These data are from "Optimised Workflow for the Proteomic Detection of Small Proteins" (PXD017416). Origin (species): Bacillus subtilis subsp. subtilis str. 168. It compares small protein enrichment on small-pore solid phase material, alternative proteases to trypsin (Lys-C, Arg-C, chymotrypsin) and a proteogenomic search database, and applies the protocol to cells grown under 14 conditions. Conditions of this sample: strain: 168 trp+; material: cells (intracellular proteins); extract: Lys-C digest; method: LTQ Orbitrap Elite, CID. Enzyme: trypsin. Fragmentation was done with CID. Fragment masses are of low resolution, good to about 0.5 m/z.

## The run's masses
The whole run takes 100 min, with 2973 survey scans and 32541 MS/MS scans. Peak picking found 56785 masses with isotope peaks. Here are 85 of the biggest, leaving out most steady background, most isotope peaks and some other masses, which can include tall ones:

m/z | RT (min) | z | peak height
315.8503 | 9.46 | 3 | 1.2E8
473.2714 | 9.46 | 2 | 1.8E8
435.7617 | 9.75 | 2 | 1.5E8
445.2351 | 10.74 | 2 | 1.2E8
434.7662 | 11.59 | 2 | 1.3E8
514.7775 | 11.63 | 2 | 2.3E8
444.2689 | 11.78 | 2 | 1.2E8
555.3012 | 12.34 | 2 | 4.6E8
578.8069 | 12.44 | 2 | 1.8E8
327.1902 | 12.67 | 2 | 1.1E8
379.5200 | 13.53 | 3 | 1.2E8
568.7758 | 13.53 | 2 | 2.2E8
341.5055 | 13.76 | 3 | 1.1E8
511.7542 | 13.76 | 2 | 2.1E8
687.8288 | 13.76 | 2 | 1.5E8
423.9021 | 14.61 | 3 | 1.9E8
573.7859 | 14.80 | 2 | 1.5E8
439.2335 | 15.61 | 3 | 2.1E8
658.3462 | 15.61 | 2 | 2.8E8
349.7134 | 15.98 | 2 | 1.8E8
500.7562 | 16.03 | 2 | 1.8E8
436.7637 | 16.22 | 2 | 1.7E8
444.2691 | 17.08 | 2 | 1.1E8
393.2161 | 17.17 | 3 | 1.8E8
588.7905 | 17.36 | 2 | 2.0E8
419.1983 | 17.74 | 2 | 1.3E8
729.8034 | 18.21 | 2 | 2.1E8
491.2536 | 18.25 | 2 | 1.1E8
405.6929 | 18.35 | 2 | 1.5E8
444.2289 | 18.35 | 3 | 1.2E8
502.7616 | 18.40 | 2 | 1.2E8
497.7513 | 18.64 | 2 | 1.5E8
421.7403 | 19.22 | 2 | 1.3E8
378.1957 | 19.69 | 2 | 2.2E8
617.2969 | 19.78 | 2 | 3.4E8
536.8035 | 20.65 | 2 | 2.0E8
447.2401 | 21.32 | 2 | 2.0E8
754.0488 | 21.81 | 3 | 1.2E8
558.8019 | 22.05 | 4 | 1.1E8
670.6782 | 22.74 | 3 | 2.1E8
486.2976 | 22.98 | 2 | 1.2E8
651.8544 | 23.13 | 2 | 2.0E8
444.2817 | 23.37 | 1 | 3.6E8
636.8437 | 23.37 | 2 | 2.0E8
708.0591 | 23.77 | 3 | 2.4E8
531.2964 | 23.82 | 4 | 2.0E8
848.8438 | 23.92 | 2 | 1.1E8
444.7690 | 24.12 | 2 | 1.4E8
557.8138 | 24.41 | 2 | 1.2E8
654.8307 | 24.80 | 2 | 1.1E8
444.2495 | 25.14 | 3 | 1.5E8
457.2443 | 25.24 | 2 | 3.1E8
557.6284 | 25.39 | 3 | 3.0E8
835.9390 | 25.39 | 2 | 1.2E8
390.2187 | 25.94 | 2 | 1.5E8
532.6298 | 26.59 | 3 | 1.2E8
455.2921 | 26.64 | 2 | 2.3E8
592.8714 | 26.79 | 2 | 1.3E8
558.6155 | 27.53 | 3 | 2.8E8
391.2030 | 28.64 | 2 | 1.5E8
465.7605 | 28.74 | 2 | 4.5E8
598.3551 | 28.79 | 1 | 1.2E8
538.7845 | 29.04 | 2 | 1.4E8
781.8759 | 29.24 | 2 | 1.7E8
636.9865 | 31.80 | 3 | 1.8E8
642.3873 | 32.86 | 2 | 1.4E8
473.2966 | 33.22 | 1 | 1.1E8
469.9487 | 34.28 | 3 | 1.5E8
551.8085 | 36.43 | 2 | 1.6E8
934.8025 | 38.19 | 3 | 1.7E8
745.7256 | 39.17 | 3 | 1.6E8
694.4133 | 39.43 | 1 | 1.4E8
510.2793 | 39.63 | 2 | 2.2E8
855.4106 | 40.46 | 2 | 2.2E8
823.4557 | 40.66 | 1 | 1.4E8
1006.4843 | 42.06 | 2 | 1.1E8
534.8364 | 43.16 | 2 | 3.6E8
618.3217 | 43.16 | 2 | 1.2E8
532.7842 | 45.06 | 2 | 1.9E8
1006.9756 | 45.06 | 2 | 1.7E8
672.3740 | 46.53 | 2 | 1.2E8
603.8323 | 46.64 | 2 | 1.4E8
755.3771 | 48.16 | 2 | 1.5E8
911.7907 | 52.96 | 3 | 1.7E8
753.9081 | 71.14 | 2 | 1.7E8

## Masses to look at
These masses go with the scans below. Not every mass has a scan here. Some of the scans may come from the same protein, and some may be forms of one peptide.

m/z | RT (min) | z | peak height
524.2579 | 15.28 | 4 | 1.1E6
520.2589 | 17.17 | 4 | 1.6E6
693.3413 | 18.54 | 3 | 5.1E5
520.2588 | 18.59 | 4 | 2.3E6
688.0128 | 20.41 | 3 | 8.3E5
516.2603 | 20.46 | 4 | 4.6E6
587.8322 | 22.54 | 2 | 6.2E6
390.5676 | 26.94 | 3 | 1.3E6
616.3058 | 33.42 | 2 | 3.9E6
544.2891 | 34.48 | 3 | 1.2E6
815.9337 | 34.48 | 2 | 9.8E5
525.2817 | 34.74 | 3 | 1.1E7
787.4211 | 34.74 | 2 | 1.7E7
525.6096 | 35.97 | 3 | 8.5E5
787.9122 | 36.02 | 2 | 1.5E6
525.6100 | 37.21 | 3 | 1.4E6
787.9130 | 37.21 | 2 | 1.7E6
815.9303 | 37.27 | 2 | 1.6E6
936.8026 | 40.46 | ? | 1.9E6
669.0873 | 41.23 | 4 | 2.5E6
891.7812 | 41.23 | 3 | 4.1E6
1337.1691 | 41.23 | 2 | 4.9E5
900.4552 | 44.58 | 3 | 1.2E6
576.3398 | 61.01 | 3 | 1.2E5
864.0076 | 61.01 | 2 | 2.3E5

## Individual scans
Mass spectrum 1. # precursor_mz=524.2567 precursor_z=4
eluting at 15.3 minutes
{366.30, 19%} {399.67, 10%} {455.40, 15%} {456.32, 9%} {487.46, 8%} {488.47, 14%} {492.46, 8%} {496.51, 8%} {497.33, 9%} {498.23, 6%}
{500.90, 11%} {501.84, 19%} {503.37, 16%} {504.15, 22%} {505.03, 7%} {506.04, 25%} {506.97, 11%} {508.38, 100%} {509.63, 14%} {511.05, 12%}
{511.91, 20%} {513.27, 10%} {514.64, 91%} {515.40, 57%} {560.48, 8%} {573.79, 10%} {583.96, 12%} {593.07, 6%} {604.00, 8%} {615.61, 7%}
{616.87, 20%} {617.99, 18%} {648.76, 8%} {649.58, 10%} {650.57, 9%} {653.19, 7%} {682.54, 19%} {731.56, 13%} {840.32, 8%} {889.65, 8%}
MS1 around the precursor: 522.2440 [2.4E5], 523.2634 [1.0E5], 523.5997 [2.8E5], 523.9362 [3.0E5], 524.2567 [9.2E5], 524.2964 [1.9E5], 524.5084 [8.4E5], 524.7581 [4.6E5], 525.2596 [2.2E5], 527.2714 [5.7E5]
Possible identities:
- M(ox)VERHEIEGHEPM(ox)AVVAK, 0.98
Explained peaks: 616.87 = y(16)+++ | 682.54 = b(11)++ | 366.30 = y(7)++ | 455.40 = b(11)+++ | 731.56 = y(7) | 399.67 = b(6)++ | 573.79 = y(15)+++ | 560.48 = b(14)+++ | 487.46 = y(5) | 889.65 = b(15)++ | 840.32 = b(14)++ | 648.76 = y(12)++

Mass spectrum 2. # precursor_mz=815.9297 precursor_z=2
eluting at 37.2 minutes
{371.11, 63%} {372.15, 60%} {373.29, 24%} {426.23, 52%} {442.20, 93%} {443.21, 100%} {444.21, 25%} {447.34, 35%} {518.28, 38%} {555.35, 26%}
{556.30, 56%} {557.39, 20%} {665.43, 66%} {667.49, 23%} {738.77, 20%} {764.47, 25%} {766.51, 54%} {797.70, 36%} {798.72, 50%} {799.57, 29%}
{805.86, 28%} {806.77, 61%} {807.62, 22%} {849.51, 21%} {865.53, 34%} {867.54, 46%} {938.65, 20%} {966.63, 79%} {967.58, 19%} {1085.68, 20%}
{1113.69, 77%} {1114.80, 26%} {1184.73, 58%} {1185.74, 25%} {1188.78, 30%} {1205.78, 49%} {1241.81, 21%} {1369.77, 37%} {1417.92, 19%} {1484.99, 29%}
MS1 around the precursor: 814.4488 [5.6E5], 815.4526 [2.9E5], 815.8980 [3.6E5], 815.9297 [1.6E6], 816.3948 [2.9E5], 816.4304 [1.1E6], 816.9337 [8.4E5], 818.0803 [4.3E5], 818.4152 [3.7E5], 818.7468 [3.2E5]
Possible identities:
- (cam)-RPDQLVTVFAGQDK, 0.80
- RPD(cam)QLVTVFAGQDK, 0.05
- something unlisted, 0.15
These differ only in where the modification sits.
Explained peaks (top candidate): 966.63 = b(8) | 1113.69 = b(9) | 665.43 = y(6) | 806.77 = precursor-H2O++ | 1184.73 = b(10) | 766.51 = b(6) | 426.23 = b(3) | 1205.78 = y(11) | 867.54 = b(7) | 518.28 = y(5) | 1369.77 = b(12) | 447.34 = y(4) | 865.53 = y(8) | 1188.78 = y(11)-NH3 | 1484.99 = b(13) | 1114.80 = b(9) isotope | 764.47 = y(7) | 1185.74 = b(10) isotope | 667.49 = b(5) | 1241.81 = b(11) | 849.51 = b(7)-H2O | 1085.68 = a(9) | 938.65 = a(8) | 967.58 = b(8) isotope | 1417.92 = y(13)

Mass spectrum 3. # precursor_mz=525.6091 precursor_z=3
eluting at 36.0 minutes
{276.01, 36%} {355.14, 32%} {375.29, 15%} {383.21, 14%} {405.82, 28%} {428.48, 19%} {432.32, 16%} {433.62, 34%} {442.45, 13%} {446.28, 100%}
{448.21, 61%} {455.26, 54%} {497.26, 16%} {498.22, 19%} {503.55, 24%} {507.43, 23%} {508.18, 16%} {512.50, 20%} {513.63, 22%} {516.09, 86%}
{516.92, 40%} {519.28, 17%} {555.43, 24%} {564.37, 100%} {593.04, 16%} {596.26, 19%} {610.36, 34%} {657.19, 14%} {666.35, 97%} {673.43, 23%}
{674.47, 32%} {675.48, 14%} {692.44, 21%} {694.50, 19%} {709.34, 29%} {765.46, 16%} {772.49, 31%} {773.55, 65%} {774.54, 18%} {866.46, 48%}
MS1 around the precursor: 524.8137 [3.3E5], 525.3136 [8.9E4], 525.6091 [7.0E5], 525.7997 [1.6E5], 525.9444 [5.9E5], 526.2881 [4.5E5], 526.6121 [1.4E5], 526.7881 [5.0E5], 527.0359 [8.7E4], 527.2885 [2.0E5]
Possible identities:
- RPDQLVTVFAGQ(deam)DK, 0.95
Explained peaks: 446.28 = b(8)-H2O++ | 564.37 = b(10)++ | 666.35 = y(6) | 448.21 = y(4) | 455.26 = b(8)++ | 866.46 = y(8) | 433.62 = y(8)++ | 610.36 = b(5) | 355.14 = b(6)++ | 709.34 = b(6) | 405.82 = b(7)++ | 555.43 = b(10)-H2O++ | 692.44 = b(6)-NH3 | 519.28 = y(5) | 497.26 = b(4) | 593.04 = b(11)++ | 765.46 = y(7) | 383.21 = y(7)++

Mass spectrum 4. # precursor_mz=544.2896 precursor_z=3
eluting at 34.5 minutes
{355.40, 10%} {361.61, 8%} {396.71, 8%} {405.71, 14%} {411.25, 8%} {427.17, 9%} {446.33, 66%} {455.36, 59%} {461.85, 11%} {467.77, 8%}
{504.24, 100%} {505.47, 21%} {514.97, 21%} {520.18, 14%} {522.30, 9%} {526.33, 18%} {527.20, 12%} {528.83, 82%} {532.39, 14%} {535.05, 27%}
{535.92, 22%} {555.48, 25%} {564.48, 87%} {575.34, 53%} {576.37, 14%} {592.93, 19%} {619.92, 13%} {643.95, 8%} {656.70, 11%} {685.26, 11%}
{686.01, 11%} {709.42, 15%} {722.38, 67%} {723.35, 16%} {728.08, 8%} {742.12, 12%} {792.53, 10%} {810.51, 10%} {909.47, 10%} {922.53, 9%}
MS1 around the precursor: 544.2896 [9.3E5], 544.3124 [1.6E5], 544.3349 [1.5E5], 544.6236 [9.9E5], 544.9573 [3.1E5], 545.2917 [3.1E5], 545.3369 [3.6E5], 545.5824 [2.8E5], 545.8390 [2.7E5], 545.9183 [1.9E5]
Relative to scan 3, the neutral mass is about 56.04 Da heavier. Recurring here: scan 3's b(6), b(6)++, b(7)++, b(8)++, b(10)++ and b(11)++. Moved by the same mass, divided by the ion's charge: that scan's y(4) to 504.24, y(5) to 575.34, y(6) to 722.38, y(7)++ to 411.25, y(8) to 922.53.
Possible identities:
- RPDQLVTVFAGQD(cam)K, 0.70
- something unlisted, 0.30
Explained peaks: 504.24 = y(4) | 564.48 = b(10)++ | 528.83 = b(9)++ | 722.38 = y(6) | 446.33 = b(8)-H2O++ | 455.36 = b(8)++ | 575.34 = y(5) | 555.48 = b(10)-H2O++ | 592.93 = b(11)++ | 723.35 = y(6) isotope | 709.42 = b(6) | 576.37 = y(5) isotope | 405.71 = b(7)++ | 461.85 = y(8)++ | 909.47 = b(8) | 355.40 = b(6)++ | 810.51 = b(7) | 922.53 = y(8) | 411.25 = y(7)++ | 361.61 = y(6)++

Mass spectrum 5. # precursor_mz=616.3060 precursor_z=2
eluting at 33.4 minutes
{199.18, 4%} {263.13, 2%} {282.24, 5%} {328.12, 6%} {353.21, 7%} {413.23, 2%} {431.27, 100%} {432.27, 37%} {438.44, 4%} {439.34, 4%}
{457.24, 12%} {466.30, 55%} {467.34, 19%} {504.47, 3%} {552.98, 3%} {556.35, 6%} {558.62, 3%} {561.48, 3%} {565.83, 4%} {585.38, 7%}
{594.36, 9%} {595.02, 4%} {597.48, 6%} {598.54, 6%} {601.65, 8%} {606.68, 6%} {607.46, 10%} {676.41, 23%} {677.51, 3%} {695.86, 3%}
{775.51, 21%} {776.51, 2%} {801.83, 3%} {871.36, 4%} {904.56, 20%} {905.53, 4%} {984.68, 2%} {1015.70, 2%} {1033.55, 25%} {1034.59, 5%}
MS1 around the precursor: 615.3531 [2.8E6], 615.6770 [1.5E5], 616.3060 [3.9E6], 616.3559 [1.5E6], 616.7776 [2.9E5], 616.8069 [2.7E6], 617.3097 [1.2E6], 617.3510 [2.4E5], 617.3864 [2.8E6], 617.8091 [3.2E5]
Possible identities:
- (+26)-TAEEVDEALTK, 0.80
- something unlisted, 0.20
Explained peaks: 1033.55 = y(9) | 676.41 = y(6) | 775.51 = y(7) | 904.56 = y(8) | 457.24 = b(4) | 607.46 = precursor-H2O++ | 556.35 = b(5) | 328.12 = b(3) | 1034.59 = y(9) isotope | 871.36 = b(8) | 199.18 = b(2) | 905.53 = y(8) isotope | 561.48 = y(5) | 677.51 = y(6) isotope | 552.98 = y(10)++ | 776.51 = y(7) isotope

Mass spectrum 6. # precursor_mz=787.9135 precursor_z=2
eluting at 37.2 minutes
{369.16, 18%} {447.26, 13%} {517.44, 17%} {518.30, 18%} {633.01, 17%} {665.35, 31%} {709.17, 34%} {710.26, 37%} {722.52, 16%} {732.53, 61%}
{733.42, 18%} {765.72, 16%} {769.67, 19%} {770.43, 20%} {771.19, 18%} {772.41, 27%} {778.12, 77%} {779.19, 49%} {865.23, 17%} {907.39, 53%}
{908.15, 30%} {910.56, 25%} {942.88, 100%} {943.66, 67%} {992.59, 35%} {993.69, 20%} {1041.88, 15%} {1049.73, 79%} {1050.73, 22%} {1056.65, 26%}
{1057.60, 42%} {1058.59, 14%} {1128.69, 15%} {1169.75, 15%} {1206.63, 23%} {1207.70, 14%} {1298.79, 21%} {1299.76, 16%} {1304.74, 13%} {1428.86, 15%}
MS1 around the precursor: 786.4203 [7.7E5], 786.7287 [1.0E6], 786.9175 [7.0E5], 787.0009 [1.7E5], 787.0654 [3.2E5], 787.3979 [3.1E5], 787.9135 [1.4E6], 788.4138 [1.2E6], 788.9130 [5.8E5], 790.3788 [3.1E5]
Possible identities:
- RPDQ(deam)LVTVFAGQDK, 0.80
- something unlisted, 0.20
Explained peaks: 1057.60 = b(9) | 710.26 = b(6) or y(13)++ | 665.35 = y(6) | 910.56 = b(8) | 1206.63 = y(11) | 518.30 = y(5) | 369.16 = b(3) | 1428.86 = b(13) | 1128.69 = b(10) | 1058.59 = b(9) isotope | 1207.70 = y(11) isotope | 1304.74 = y(12)-NH3 | 447.26 = y(4)

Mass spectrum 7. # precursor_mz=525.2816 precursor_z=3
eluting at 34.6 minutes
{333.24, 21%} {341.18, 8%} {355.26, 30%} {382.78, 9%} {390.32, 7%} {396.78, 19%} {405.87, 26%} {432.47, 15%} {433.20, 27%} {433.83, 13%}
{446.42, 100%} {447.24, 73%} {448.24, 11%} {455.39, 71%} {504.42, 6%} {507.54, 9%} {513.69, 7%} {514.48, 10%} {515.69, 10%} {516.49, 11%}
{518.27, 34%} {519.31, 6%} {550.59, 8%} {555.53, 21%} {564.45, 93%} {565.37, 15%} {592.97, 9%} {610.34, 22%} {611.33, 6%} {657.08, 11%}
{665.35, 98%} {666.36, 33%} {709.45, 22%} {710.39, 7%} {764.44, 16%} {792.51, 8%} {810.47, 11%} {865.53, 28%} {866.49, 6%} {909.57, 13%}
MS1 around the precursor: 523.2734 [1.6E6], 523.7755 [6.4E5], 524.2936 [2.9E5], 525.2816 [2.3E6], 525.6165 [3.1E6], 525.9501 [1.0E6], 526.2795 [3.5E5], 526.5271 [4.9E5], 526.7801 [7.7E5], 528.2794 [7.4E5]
Against scan 3, this peptide measures about 0.98 Da lighter. The peaks in common include that scan's b(5), b(6)++, b(7)++, b(8)++, b(10)++, b(11)++, y(7)++ and y(8)++.
Possible identities:
- RPDQLVTVFAGQDK, 0.99
Explained peaks: 446.42 = b(8)-H2O++ | 665.35 = y(6) | 564.45 = b(10)++ | 447.24 = y(4) | 455.39 = b(8)++ | 518.27 = y(5) | 666.36 = y(6) isotope | 355.26 = b(6)++ | 865.53 = y(8) | 433.20 = y(8)++ | 405.87 = b(7)++ | 709.45 = b(6) or y(13)++ | 610.34 = b(5) | 555.53 = b(10)-H2O++ | 333.24 = y(6)++ | 396.78 = b(7)-H2O++ | 764.44 = y(7) | 909.57 = b(8) | 657.08 = b(12)++ | 810.47 = b(7) | 448.24 = y(4) isotope | 382.78 = y(7)++ | 592.97 = b(11)++ | 341.18 = a(3) | 390.32 = y(3) | 611.33 = b(5) isotope | 519.31 = y(5) isotope | 866.49 = y(8) isotope

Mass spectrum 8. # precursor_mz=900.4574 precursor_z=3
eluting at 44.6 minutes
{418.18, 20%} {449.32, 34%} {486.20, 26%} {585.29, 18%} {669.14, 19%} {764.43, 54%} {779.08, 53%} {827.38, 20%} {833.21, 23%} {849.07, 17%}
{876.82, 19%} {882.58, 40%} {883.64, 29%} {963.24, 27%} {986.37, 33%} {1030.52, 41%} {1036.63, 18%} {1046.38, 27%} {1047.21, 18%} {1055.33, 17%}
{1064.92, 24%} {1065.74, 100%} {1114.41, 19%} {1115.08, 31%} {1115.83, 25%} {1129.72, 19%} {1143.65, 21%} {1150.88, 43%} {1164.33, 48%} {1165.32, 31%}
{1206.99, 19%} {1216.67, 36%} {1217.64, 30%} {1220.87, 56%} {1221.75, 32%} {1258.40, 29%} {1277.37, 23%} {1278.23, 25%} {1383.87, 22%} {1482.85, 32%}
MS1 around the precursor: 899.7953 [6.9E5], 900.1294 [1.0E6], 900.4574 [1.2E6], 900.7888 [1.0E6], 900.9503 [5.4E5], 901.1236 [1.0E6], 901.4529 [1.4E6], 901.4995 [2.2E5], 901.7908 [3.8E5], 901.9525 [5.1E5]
Possible identities:
- (+26)-EATARARDYFEGYPPSSPSFAILK, 0.35
- something unlisted, 0.65
Explained peaks: 1220.87 = b(22)++ | 764.43 = b(7)-H2O | 779.08 = b(13)++ | 1164.33 = b(21)++ | 1150.88 = y(20)++ | 449.32 = b(8)++ | 963.24 = b(17)++ | 1277.37 = b(23)++ | 1143.65 = y(11) | 827.38 = b(14)++ | 1055.33 = b(19)++ | 849.07 = y(23)+++

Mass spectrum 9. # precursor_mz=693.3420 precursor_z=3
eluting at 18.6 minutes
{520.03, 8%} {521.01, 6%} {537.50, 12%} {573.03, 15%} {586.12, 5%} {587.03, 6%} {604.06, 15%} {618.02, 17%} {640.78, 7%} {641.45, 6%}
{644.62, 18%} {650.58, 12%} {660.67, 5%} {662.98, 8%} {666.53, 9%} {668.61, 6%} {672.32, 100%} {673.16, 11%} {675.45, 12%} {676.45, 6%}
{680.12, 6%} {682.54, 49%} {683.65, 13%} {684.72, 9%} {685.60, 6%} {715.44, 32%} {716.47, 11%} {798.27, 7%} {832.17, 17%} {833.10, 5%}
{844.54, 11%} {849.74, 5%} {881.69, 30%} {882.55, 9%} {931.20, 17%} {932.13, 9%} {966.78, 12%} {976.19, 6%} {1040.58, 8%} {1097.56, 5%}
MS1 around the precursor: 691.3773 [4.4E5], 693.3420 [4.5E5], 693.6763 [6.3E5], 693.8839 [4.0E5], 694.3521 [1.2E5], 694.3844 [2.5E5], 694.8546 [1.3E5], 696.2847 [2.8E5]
Compared with scan 1, the neutral mass is about 15.99 Da lighter. Shared peaks include that scan's b(11)++. Shifted by that mass, divided by the ion's charge: that scan's b(14)++ to 832.17, b(15)++ to 881.69, y(7) to 715.44, y(12)++ to 640.78.
Possible identities:
- M(ox)VERHEIEGHEPMAVVAK, 0.99
Explained peaks: 682.54 = b(11)++ | 715.44 = y(7) | 881.69 = b(15)++ | 618.02 = b(10)++ | 931.20 = b(16)++ | 832.17 = b(14)++ | 966.78 = b(17)++ | 716.47 = y(7) isotope | 844.54 = y(8) | 520.03 = y(10)++ | 1040.58 = b(8) | 640.78 = y(12)++ | 798.27 = b(6) | 1097.56 = b(9)

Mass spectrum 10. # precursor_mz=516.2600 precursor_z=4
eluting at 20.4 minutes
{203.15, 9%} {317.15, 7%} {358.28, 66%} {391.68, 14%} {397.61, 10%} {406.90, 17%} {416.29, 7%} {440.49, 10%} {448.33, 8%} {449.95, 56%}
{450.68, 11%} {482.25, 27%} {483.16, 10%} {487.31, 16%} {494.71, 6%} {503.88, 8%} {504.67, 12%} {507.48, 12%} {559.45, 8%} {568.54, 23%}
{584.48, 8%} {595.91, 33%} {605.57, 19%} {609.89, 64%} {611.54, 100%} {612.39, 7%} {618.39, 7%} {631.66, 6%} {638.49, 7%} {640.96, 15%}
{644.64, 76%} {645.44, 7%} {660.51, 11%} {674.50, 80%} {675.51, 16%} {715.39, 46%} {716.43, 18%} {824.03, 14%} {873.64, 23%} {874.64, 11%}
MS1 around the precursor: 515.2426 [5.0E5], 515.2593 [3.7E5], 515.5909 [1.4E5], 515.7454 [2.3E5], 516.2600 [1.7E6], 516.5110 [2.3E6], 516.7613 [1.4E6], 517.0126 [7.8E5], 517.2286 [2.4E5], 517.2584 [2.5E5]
Compared with scan 9, this peptide measures about 15.99 Da lighter. Shared peaks include scan 9's y(7) and y(12)++. Moved by the same mass, divided by the ion's charge: scan 9's b(10)++ to 609.89, b(11)++ to 674.50, b(14)++ to 824.03, b(15)++ to 873.64.
Possible identities:
- MVERHEIEGHEPMAVVAK, 0.99
Explained peaks: 611.54 = y(16)+++ | 674.50 = b(11)++ | 644.64 = y(17)+++ | 358.28 = y(7)++ | 609.89 = b(10)++ | 449.95 = b(11)+++ | 715.39 = y(7) | 482.25 = y(9)-H2O++ or b(12)+++ | 873.64 = b(15)++ | 568.54 = y(15)+++ | 716.43 = y(7) isotope | 487.31 = y(5) | 640.96 = y(12)++ | 391.68 = b(6)++ | 824.03 = b(14)++ | 203.15 = a(2) | 448.33 = b(7)++ | 584.48 = y(11)++ | 618.39 = y(6) | 317.15 = y(3) | 416.29 = y(4)

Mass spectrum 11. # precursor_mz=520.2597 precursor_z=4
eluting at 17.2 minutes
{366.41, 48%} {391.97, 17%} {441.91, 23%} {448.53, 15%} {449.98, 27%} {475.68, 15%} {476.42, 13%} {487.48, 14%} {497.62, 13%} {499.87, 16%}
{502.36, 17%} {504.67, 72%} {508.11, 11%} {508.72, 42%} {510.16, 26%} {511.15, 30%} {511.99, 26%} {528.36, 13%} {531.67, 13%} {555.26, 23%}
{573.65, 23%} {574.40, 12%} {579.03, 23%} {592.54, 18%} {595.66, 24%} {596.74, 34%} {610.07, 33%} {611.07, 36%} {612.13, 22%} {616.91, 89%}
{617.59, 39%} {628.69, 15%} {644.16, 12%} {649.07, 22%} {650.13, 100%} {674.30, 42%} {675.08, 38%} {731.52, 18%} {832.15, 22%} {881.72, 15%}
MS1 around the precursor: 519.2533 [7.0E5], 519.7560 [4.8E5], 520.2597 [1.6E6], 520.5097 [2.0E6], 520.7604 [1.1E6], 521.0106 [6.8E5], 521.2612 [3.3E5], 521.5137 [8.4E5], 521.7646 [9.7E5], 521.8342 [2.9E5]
Compared with scan 1, the neutral mass is about 15.99 Da lighter. Recurring here: that scan's y(5), y(7), y(7)++, y(12)++ and y(16)+++. Moved by the same mass, divided by the ion's charge: that scan's b(6)++ to 391.97, b(11)++ to 674.30, b(14)++ to 832.15, b(15)++ to 881.72.
Possible identities:
- MVERHEIEGHEPM(ox)AVVAK, 0.99
Explained peaks: 616.91 = y(16)+++ | 366.41 = y(7)++ | 674.30 = b(11)++ | 610.07 = b(10)++ | 649.07 = y(12)++ | 832.15 = b(14)++ | 592.54 = y(11)++ | 731.52 = y(7) | 391.97 = b(6)++ | 881.72 = b(15)++ | 448.53 = b(7)++ | 487.48 = y(5)

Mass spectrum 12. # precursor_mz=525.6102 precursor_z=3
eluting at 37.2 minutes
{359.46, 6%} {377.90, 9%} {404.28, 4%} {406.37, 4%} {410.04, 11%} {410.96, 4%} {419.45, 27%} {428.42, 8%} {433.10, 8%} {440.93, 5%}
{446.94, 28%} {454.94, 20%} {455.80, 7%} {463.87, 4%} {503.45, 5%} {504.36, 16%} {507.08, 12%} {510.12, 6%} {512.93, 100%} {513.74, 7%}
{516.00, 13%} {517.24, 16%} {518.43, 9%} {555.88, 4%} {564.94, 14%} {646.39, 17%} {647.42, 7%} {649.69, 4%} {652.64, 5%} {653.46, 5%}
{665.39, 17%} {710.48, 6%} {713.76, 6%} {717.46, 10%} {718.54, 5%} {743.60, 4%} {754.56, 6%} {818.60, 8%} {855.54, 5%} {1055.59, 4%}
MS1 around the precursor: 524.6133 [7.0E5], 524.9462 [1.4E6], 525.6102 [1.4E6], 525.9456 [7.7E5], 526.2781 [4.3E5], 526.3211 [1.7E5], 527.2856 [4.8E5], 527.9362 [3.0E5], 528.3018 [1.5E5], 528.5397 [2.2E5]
Compared with scan 7, the neutral mass is about 0.99 Da heavier. Recurring here: scan 7's b(7)++, b(10)++ and y(6).
Possible identities:
- RPDQ(deam)LVTVFAGQDK, 0.60
- something unlisted, 0.40
Explained peaks: 446.94 = b(8)-H2O++ | 665.39 = y(6) | 564.94 = b(10)++ | 710.48 = b(6) | 406.37 = b(7)++

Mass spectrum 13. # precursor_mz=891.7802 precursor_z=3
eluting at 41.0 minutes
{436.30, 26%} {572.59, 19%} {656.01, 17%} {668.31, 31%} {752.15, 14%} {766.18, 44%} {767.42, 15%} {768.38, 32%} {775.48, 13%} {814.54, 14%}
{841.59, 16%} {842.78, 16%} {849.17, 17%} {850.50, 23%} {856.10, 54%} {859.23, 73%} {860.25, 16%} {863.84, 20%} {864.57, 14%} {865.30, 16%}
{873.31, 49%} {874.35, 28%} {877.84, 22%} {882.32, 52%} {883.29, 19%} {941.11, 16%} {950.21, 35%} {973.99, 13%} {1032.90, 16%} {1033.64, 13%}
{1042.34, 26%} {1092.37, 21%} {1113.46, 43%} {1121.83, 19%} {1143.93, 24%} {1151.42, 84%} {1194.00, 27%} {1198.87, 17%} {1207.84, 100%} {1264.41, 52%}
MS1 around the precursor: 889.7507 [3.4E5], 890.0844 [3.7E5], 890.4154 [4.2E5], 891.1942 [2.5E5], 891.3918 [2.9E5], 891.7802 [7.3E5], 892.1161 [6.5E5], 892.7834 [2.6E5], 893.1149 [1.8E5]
Possible identities:
- EATARARDYFEGYPPSSPSFAILK, 0.90
Explained peaks: 1207.84 = b(22)++ | 1151.42 = y(20)++ or b(21)++ | 1264.41 = b(23)++ | 766.18 = b(13)++ | 950.21 = b(17)++ | 1042.34 = b(19)++ | 436.30 = b(8)++ | 572.59 = y(11)++ | 656.01 = b(11)++ | 941.11 = b(17)-H2O++ | 814.54 = b(14)++ | 775.48 = y(7)

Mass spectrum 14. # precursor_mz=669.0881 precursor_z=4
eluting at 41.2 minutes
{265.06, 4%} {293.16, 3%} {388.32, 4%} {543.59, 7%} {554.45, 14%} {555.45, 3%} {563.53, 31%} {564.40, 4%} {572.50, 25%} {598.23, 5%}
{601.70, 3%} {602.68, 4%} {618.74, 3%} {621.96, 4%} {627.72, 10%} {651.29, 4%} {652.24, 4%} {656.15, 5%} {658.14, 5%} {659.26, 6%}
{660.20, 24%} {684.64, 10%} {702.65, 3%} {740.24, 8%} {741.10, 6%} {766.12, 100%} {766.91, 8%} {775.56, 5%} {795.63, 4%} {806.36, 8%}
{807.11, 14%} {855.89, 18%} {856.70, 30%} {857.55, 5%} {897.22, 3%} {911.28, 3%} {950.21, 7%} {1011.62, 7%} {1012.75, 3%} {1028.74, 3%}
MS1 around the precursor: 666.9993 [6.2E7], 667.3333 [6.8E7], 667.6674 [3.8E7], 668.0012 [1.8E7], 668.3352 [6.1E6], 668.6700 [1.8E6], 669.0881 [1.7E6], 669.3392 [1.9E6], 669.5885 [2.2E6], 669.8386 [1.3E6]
Same neutral mass as scan 13, in a different charge state and at about the same time. Recurring here: scan 13's b(13)++, y(7) and y(11)++.
Possible identities:
- EATARARDYFEGYPPSSPSFAILK, 0.90
Explained peaks: 766.12 = b(13)++ | 572.50 = y(11)++ | 660.20 = b(18)-H2O+++ or y(6)-H2O | 627.72 = b(17)-H2O+++ | 684.64 = b(12)++ | 775.56 = y(7) | 388.32 = y(7)++

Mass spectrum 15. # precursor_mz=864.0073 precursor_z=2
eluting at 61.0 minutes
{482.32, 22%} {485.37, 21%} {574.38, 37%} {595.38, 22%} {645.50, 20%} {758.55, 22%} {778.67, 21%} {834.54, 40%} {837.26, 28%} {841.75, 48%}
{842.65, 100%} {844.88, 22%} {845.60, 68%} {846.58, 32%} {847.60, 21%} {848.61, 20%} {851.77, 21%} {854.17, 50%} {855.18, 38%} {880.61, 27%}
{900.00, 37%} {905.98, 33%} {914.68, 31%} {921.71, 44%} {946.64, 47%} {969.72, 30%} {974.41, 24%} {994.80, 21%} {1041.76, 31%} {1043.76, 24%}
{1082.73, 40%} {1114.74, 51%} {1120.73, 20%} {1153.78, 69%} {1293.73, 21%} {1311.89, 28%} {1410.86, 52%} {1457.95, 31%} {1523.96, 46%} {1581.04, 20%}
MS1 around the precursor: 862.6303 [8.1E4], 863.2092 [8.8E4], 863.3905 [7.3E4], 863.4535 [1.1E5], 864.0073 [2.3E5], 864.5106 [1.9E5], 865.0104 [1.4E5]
Possible identities:
- (cam)-LVETLAERIAGTVLGK, 0.85
- something unlisted, 0.15
Explained peaks: 1153.78 = b(10) | 1410.86 = b(13) | 1114.74 = y(11) | 1523.96 = b(14) | 1082.73 = b(9) | 574.38 = y(6) | 914.68 = y(9) | 1457.95 = y(14) | 969.72 = b(8) | 1311.89 = b(12) or y(13)-NH3 | 1043.76 = y(10) | 758.55 = y(8) | 482.32 = b(4)-H2O | 595.38 = b(5)-H2O | 485.37 = b(8)++ | 1293.73 = b(12)-H2O | 1581.04 = b(15) | 645.50 = y(7)

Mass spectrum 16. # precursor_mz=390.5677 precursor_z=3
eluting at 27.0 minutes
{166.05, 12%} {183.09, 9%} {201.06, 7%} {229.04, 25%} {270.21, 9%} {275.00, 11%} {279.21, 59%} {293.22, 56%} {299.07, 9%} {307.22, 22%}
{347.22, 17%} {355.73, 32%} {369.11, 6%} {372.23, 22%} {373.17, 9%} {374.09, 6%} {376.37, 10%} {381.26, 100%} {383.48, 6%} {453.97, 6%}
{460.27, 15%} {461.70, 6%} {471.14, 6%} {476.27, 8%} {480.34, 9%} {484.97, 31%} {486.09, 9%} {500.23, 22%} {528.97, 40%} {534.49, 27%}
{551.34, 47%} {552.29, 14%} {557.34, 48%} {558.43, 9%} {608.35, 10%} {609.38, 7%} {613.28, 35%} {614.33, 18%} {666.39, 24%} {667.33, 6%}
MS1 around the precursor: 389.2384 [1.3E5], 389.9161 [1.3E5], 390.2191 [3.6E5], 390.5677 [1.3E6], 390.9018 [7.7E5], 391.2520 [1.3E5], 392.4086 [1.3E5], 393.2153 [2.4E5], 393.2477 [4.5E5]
Possible identities:
- IDRDLPLTVK, 0.99
Explained peaks: 279.21 = y(5)++ | 557.34 = y(5) | 528.97 = y(9)++ | 613.28 = b(5) | 355.73 = b(6)++ | 229.04 = b(2) | 500.23 = b(4) | 307.22 = b(5)++ | 614.33 = b(5) isotope | 347.22 = y(3) | 460.27 = y(4) | 558.43 = y(5) isotope | 270.21 = y(5)-H2O++ | 201.06 = a(2) | 471.14 = y(8)++ | 453.97 = b(8)-H2O++

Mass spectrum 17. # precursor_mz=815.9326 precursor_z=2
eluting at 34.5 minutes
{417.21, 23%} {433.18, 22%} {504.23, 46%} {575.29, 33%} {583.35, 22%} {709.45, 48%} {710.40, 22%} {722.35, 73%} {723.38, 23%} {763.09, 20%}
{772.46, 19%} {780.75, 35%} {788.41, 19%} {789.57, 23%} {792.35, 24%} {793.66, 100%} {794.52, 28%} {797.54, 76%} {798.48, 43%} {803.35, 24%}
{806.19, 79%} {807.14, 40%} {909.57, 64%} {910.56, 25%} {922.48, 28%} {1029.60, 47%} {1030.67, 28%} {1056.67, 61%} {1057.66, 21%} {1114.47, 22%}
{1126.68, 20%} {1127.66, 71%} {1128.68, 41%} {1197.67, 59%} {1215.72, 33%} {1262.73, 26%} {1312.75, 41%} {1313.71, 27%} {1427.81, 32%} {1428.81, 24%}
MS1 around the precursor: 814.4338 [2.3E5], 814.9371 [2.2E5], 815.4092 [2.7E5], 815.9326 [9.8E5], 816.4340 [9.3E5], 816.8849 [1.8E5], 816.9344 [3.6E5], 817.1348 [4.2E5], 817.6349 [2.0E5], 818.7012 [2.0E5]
Possible identities:
- RPDQLVTVFAGQD(cam)K, 0.30
- RPDQLVTVFAGQDK(cam), 0.10
- something unlisted, 0.60
These differ only in where the modification sits.
Explained peaks (top candidate): 722.35 = y(6) | 1127.66 = b(10) | 909.57 = b(8) | 1056.67 = b(9) | 709.45 = b(6) | 504.23 = y(4) | 1312.75 = b(12) | 1128.68 = b(10) isotope | 575.29 = y(5) | 922.48 = y(8) | 1313.71 = b(12) isotope | 1262.73 = y(11) | 910.56 = b(8) isotope | 803.35 = y(7)-H2O | 723.38 = y(6) isotope | 710.40 = b(6) isotope | 1057.66 = b(9) isotope

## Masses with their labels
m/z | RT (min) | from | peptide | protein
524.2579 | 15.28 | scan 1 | M(ox)VERHEIEGHEPM(ox)AVVAK | brxB
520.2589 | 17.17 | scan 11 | MVERHEIEGHEPM(ox)AVVAK | brxB
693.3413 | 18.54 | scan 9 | M(ox)VERHEIEGHEPMAVVAK | brxB
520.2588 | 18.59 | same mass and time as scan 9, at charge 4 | M(ox)VERHEIEGHEPMAVVAK | brxB
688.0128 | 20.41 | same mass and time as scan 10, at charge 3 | MVERHEIEGHEPMAVVAK | brxB
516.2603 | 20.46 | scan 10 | MVERHEIEGHEPMAVVAK | brxB
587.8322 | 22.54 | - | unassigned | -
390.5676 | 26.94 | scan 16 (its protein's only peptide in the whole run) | IDRDLPLTVK | yqxC (rests on one peptide)
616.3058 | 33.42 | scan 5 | (+26)-TAEEVDEALTK (uncertain) | brxB, if the peptide is right
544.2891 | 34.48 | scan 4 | RPDQLVTVFAGQD(cam)K (uncertain) | brxB, if the peptide is right
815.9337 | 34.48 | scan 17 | RPDQLVTVFAGQD(cam)K (only a guess) | brxB, if the peptide is right
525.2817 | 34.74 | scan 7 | RPDQLVTVFAGQDK | brxB
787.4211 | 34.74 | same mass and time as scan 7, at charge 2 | RPDQLVTVFAGQDK | brxB
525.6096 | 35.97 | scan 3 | RPDQLVTVFAGQ(deam)DK | brxB
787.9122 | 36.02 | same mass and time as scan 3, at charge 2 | RPDQLVTVFAGQ(deam)DK | brxB
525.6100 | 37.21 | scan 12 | RPDQ(deam)LVTVFAGQDK (uncertain) | brxB, if the peptide is right
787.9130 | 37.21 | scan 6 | RPDQ(deam)LVTVFAGQDK (uncertain) | brxB, if the peptide is right
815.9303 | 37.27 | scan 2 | (cam)-RPDQLVTVFAGQDK (site uncertain) | brxB
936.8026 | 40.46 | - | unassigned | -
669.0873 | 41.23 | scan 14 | EATARARDYFEGYPPSSPSFAILK | brxB
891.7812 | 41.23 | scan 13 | EATARARDYFEGYPPSSPSFAILK | brxB
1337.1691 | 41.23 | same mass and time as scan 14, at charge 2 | EATARARDYFEGYPPSSPSFAILK | brxB
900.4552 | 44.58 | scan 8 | (+26)-EATARARDYFEGYPPSSPSFAILK (only a guess) | brxB, if the peptide is right
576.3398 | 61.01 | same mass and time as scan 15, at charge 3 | (cam)-LVETLAERIAGTVLGK | folB
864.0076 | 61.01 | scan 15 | (cam)-LVETLAERIAGTVLGK | folB

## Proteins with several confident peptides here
- Scans 1, 2, 3, 7, 9, 10, 11, 13 and 14: 3 peptides of Bacilliredoxin BrxB (brxB, P54534). These scans cover residues 72-109 and 116-133 of its 145 residues. Scans 4, 5, 6, 8, 12 and 17 may belong here too.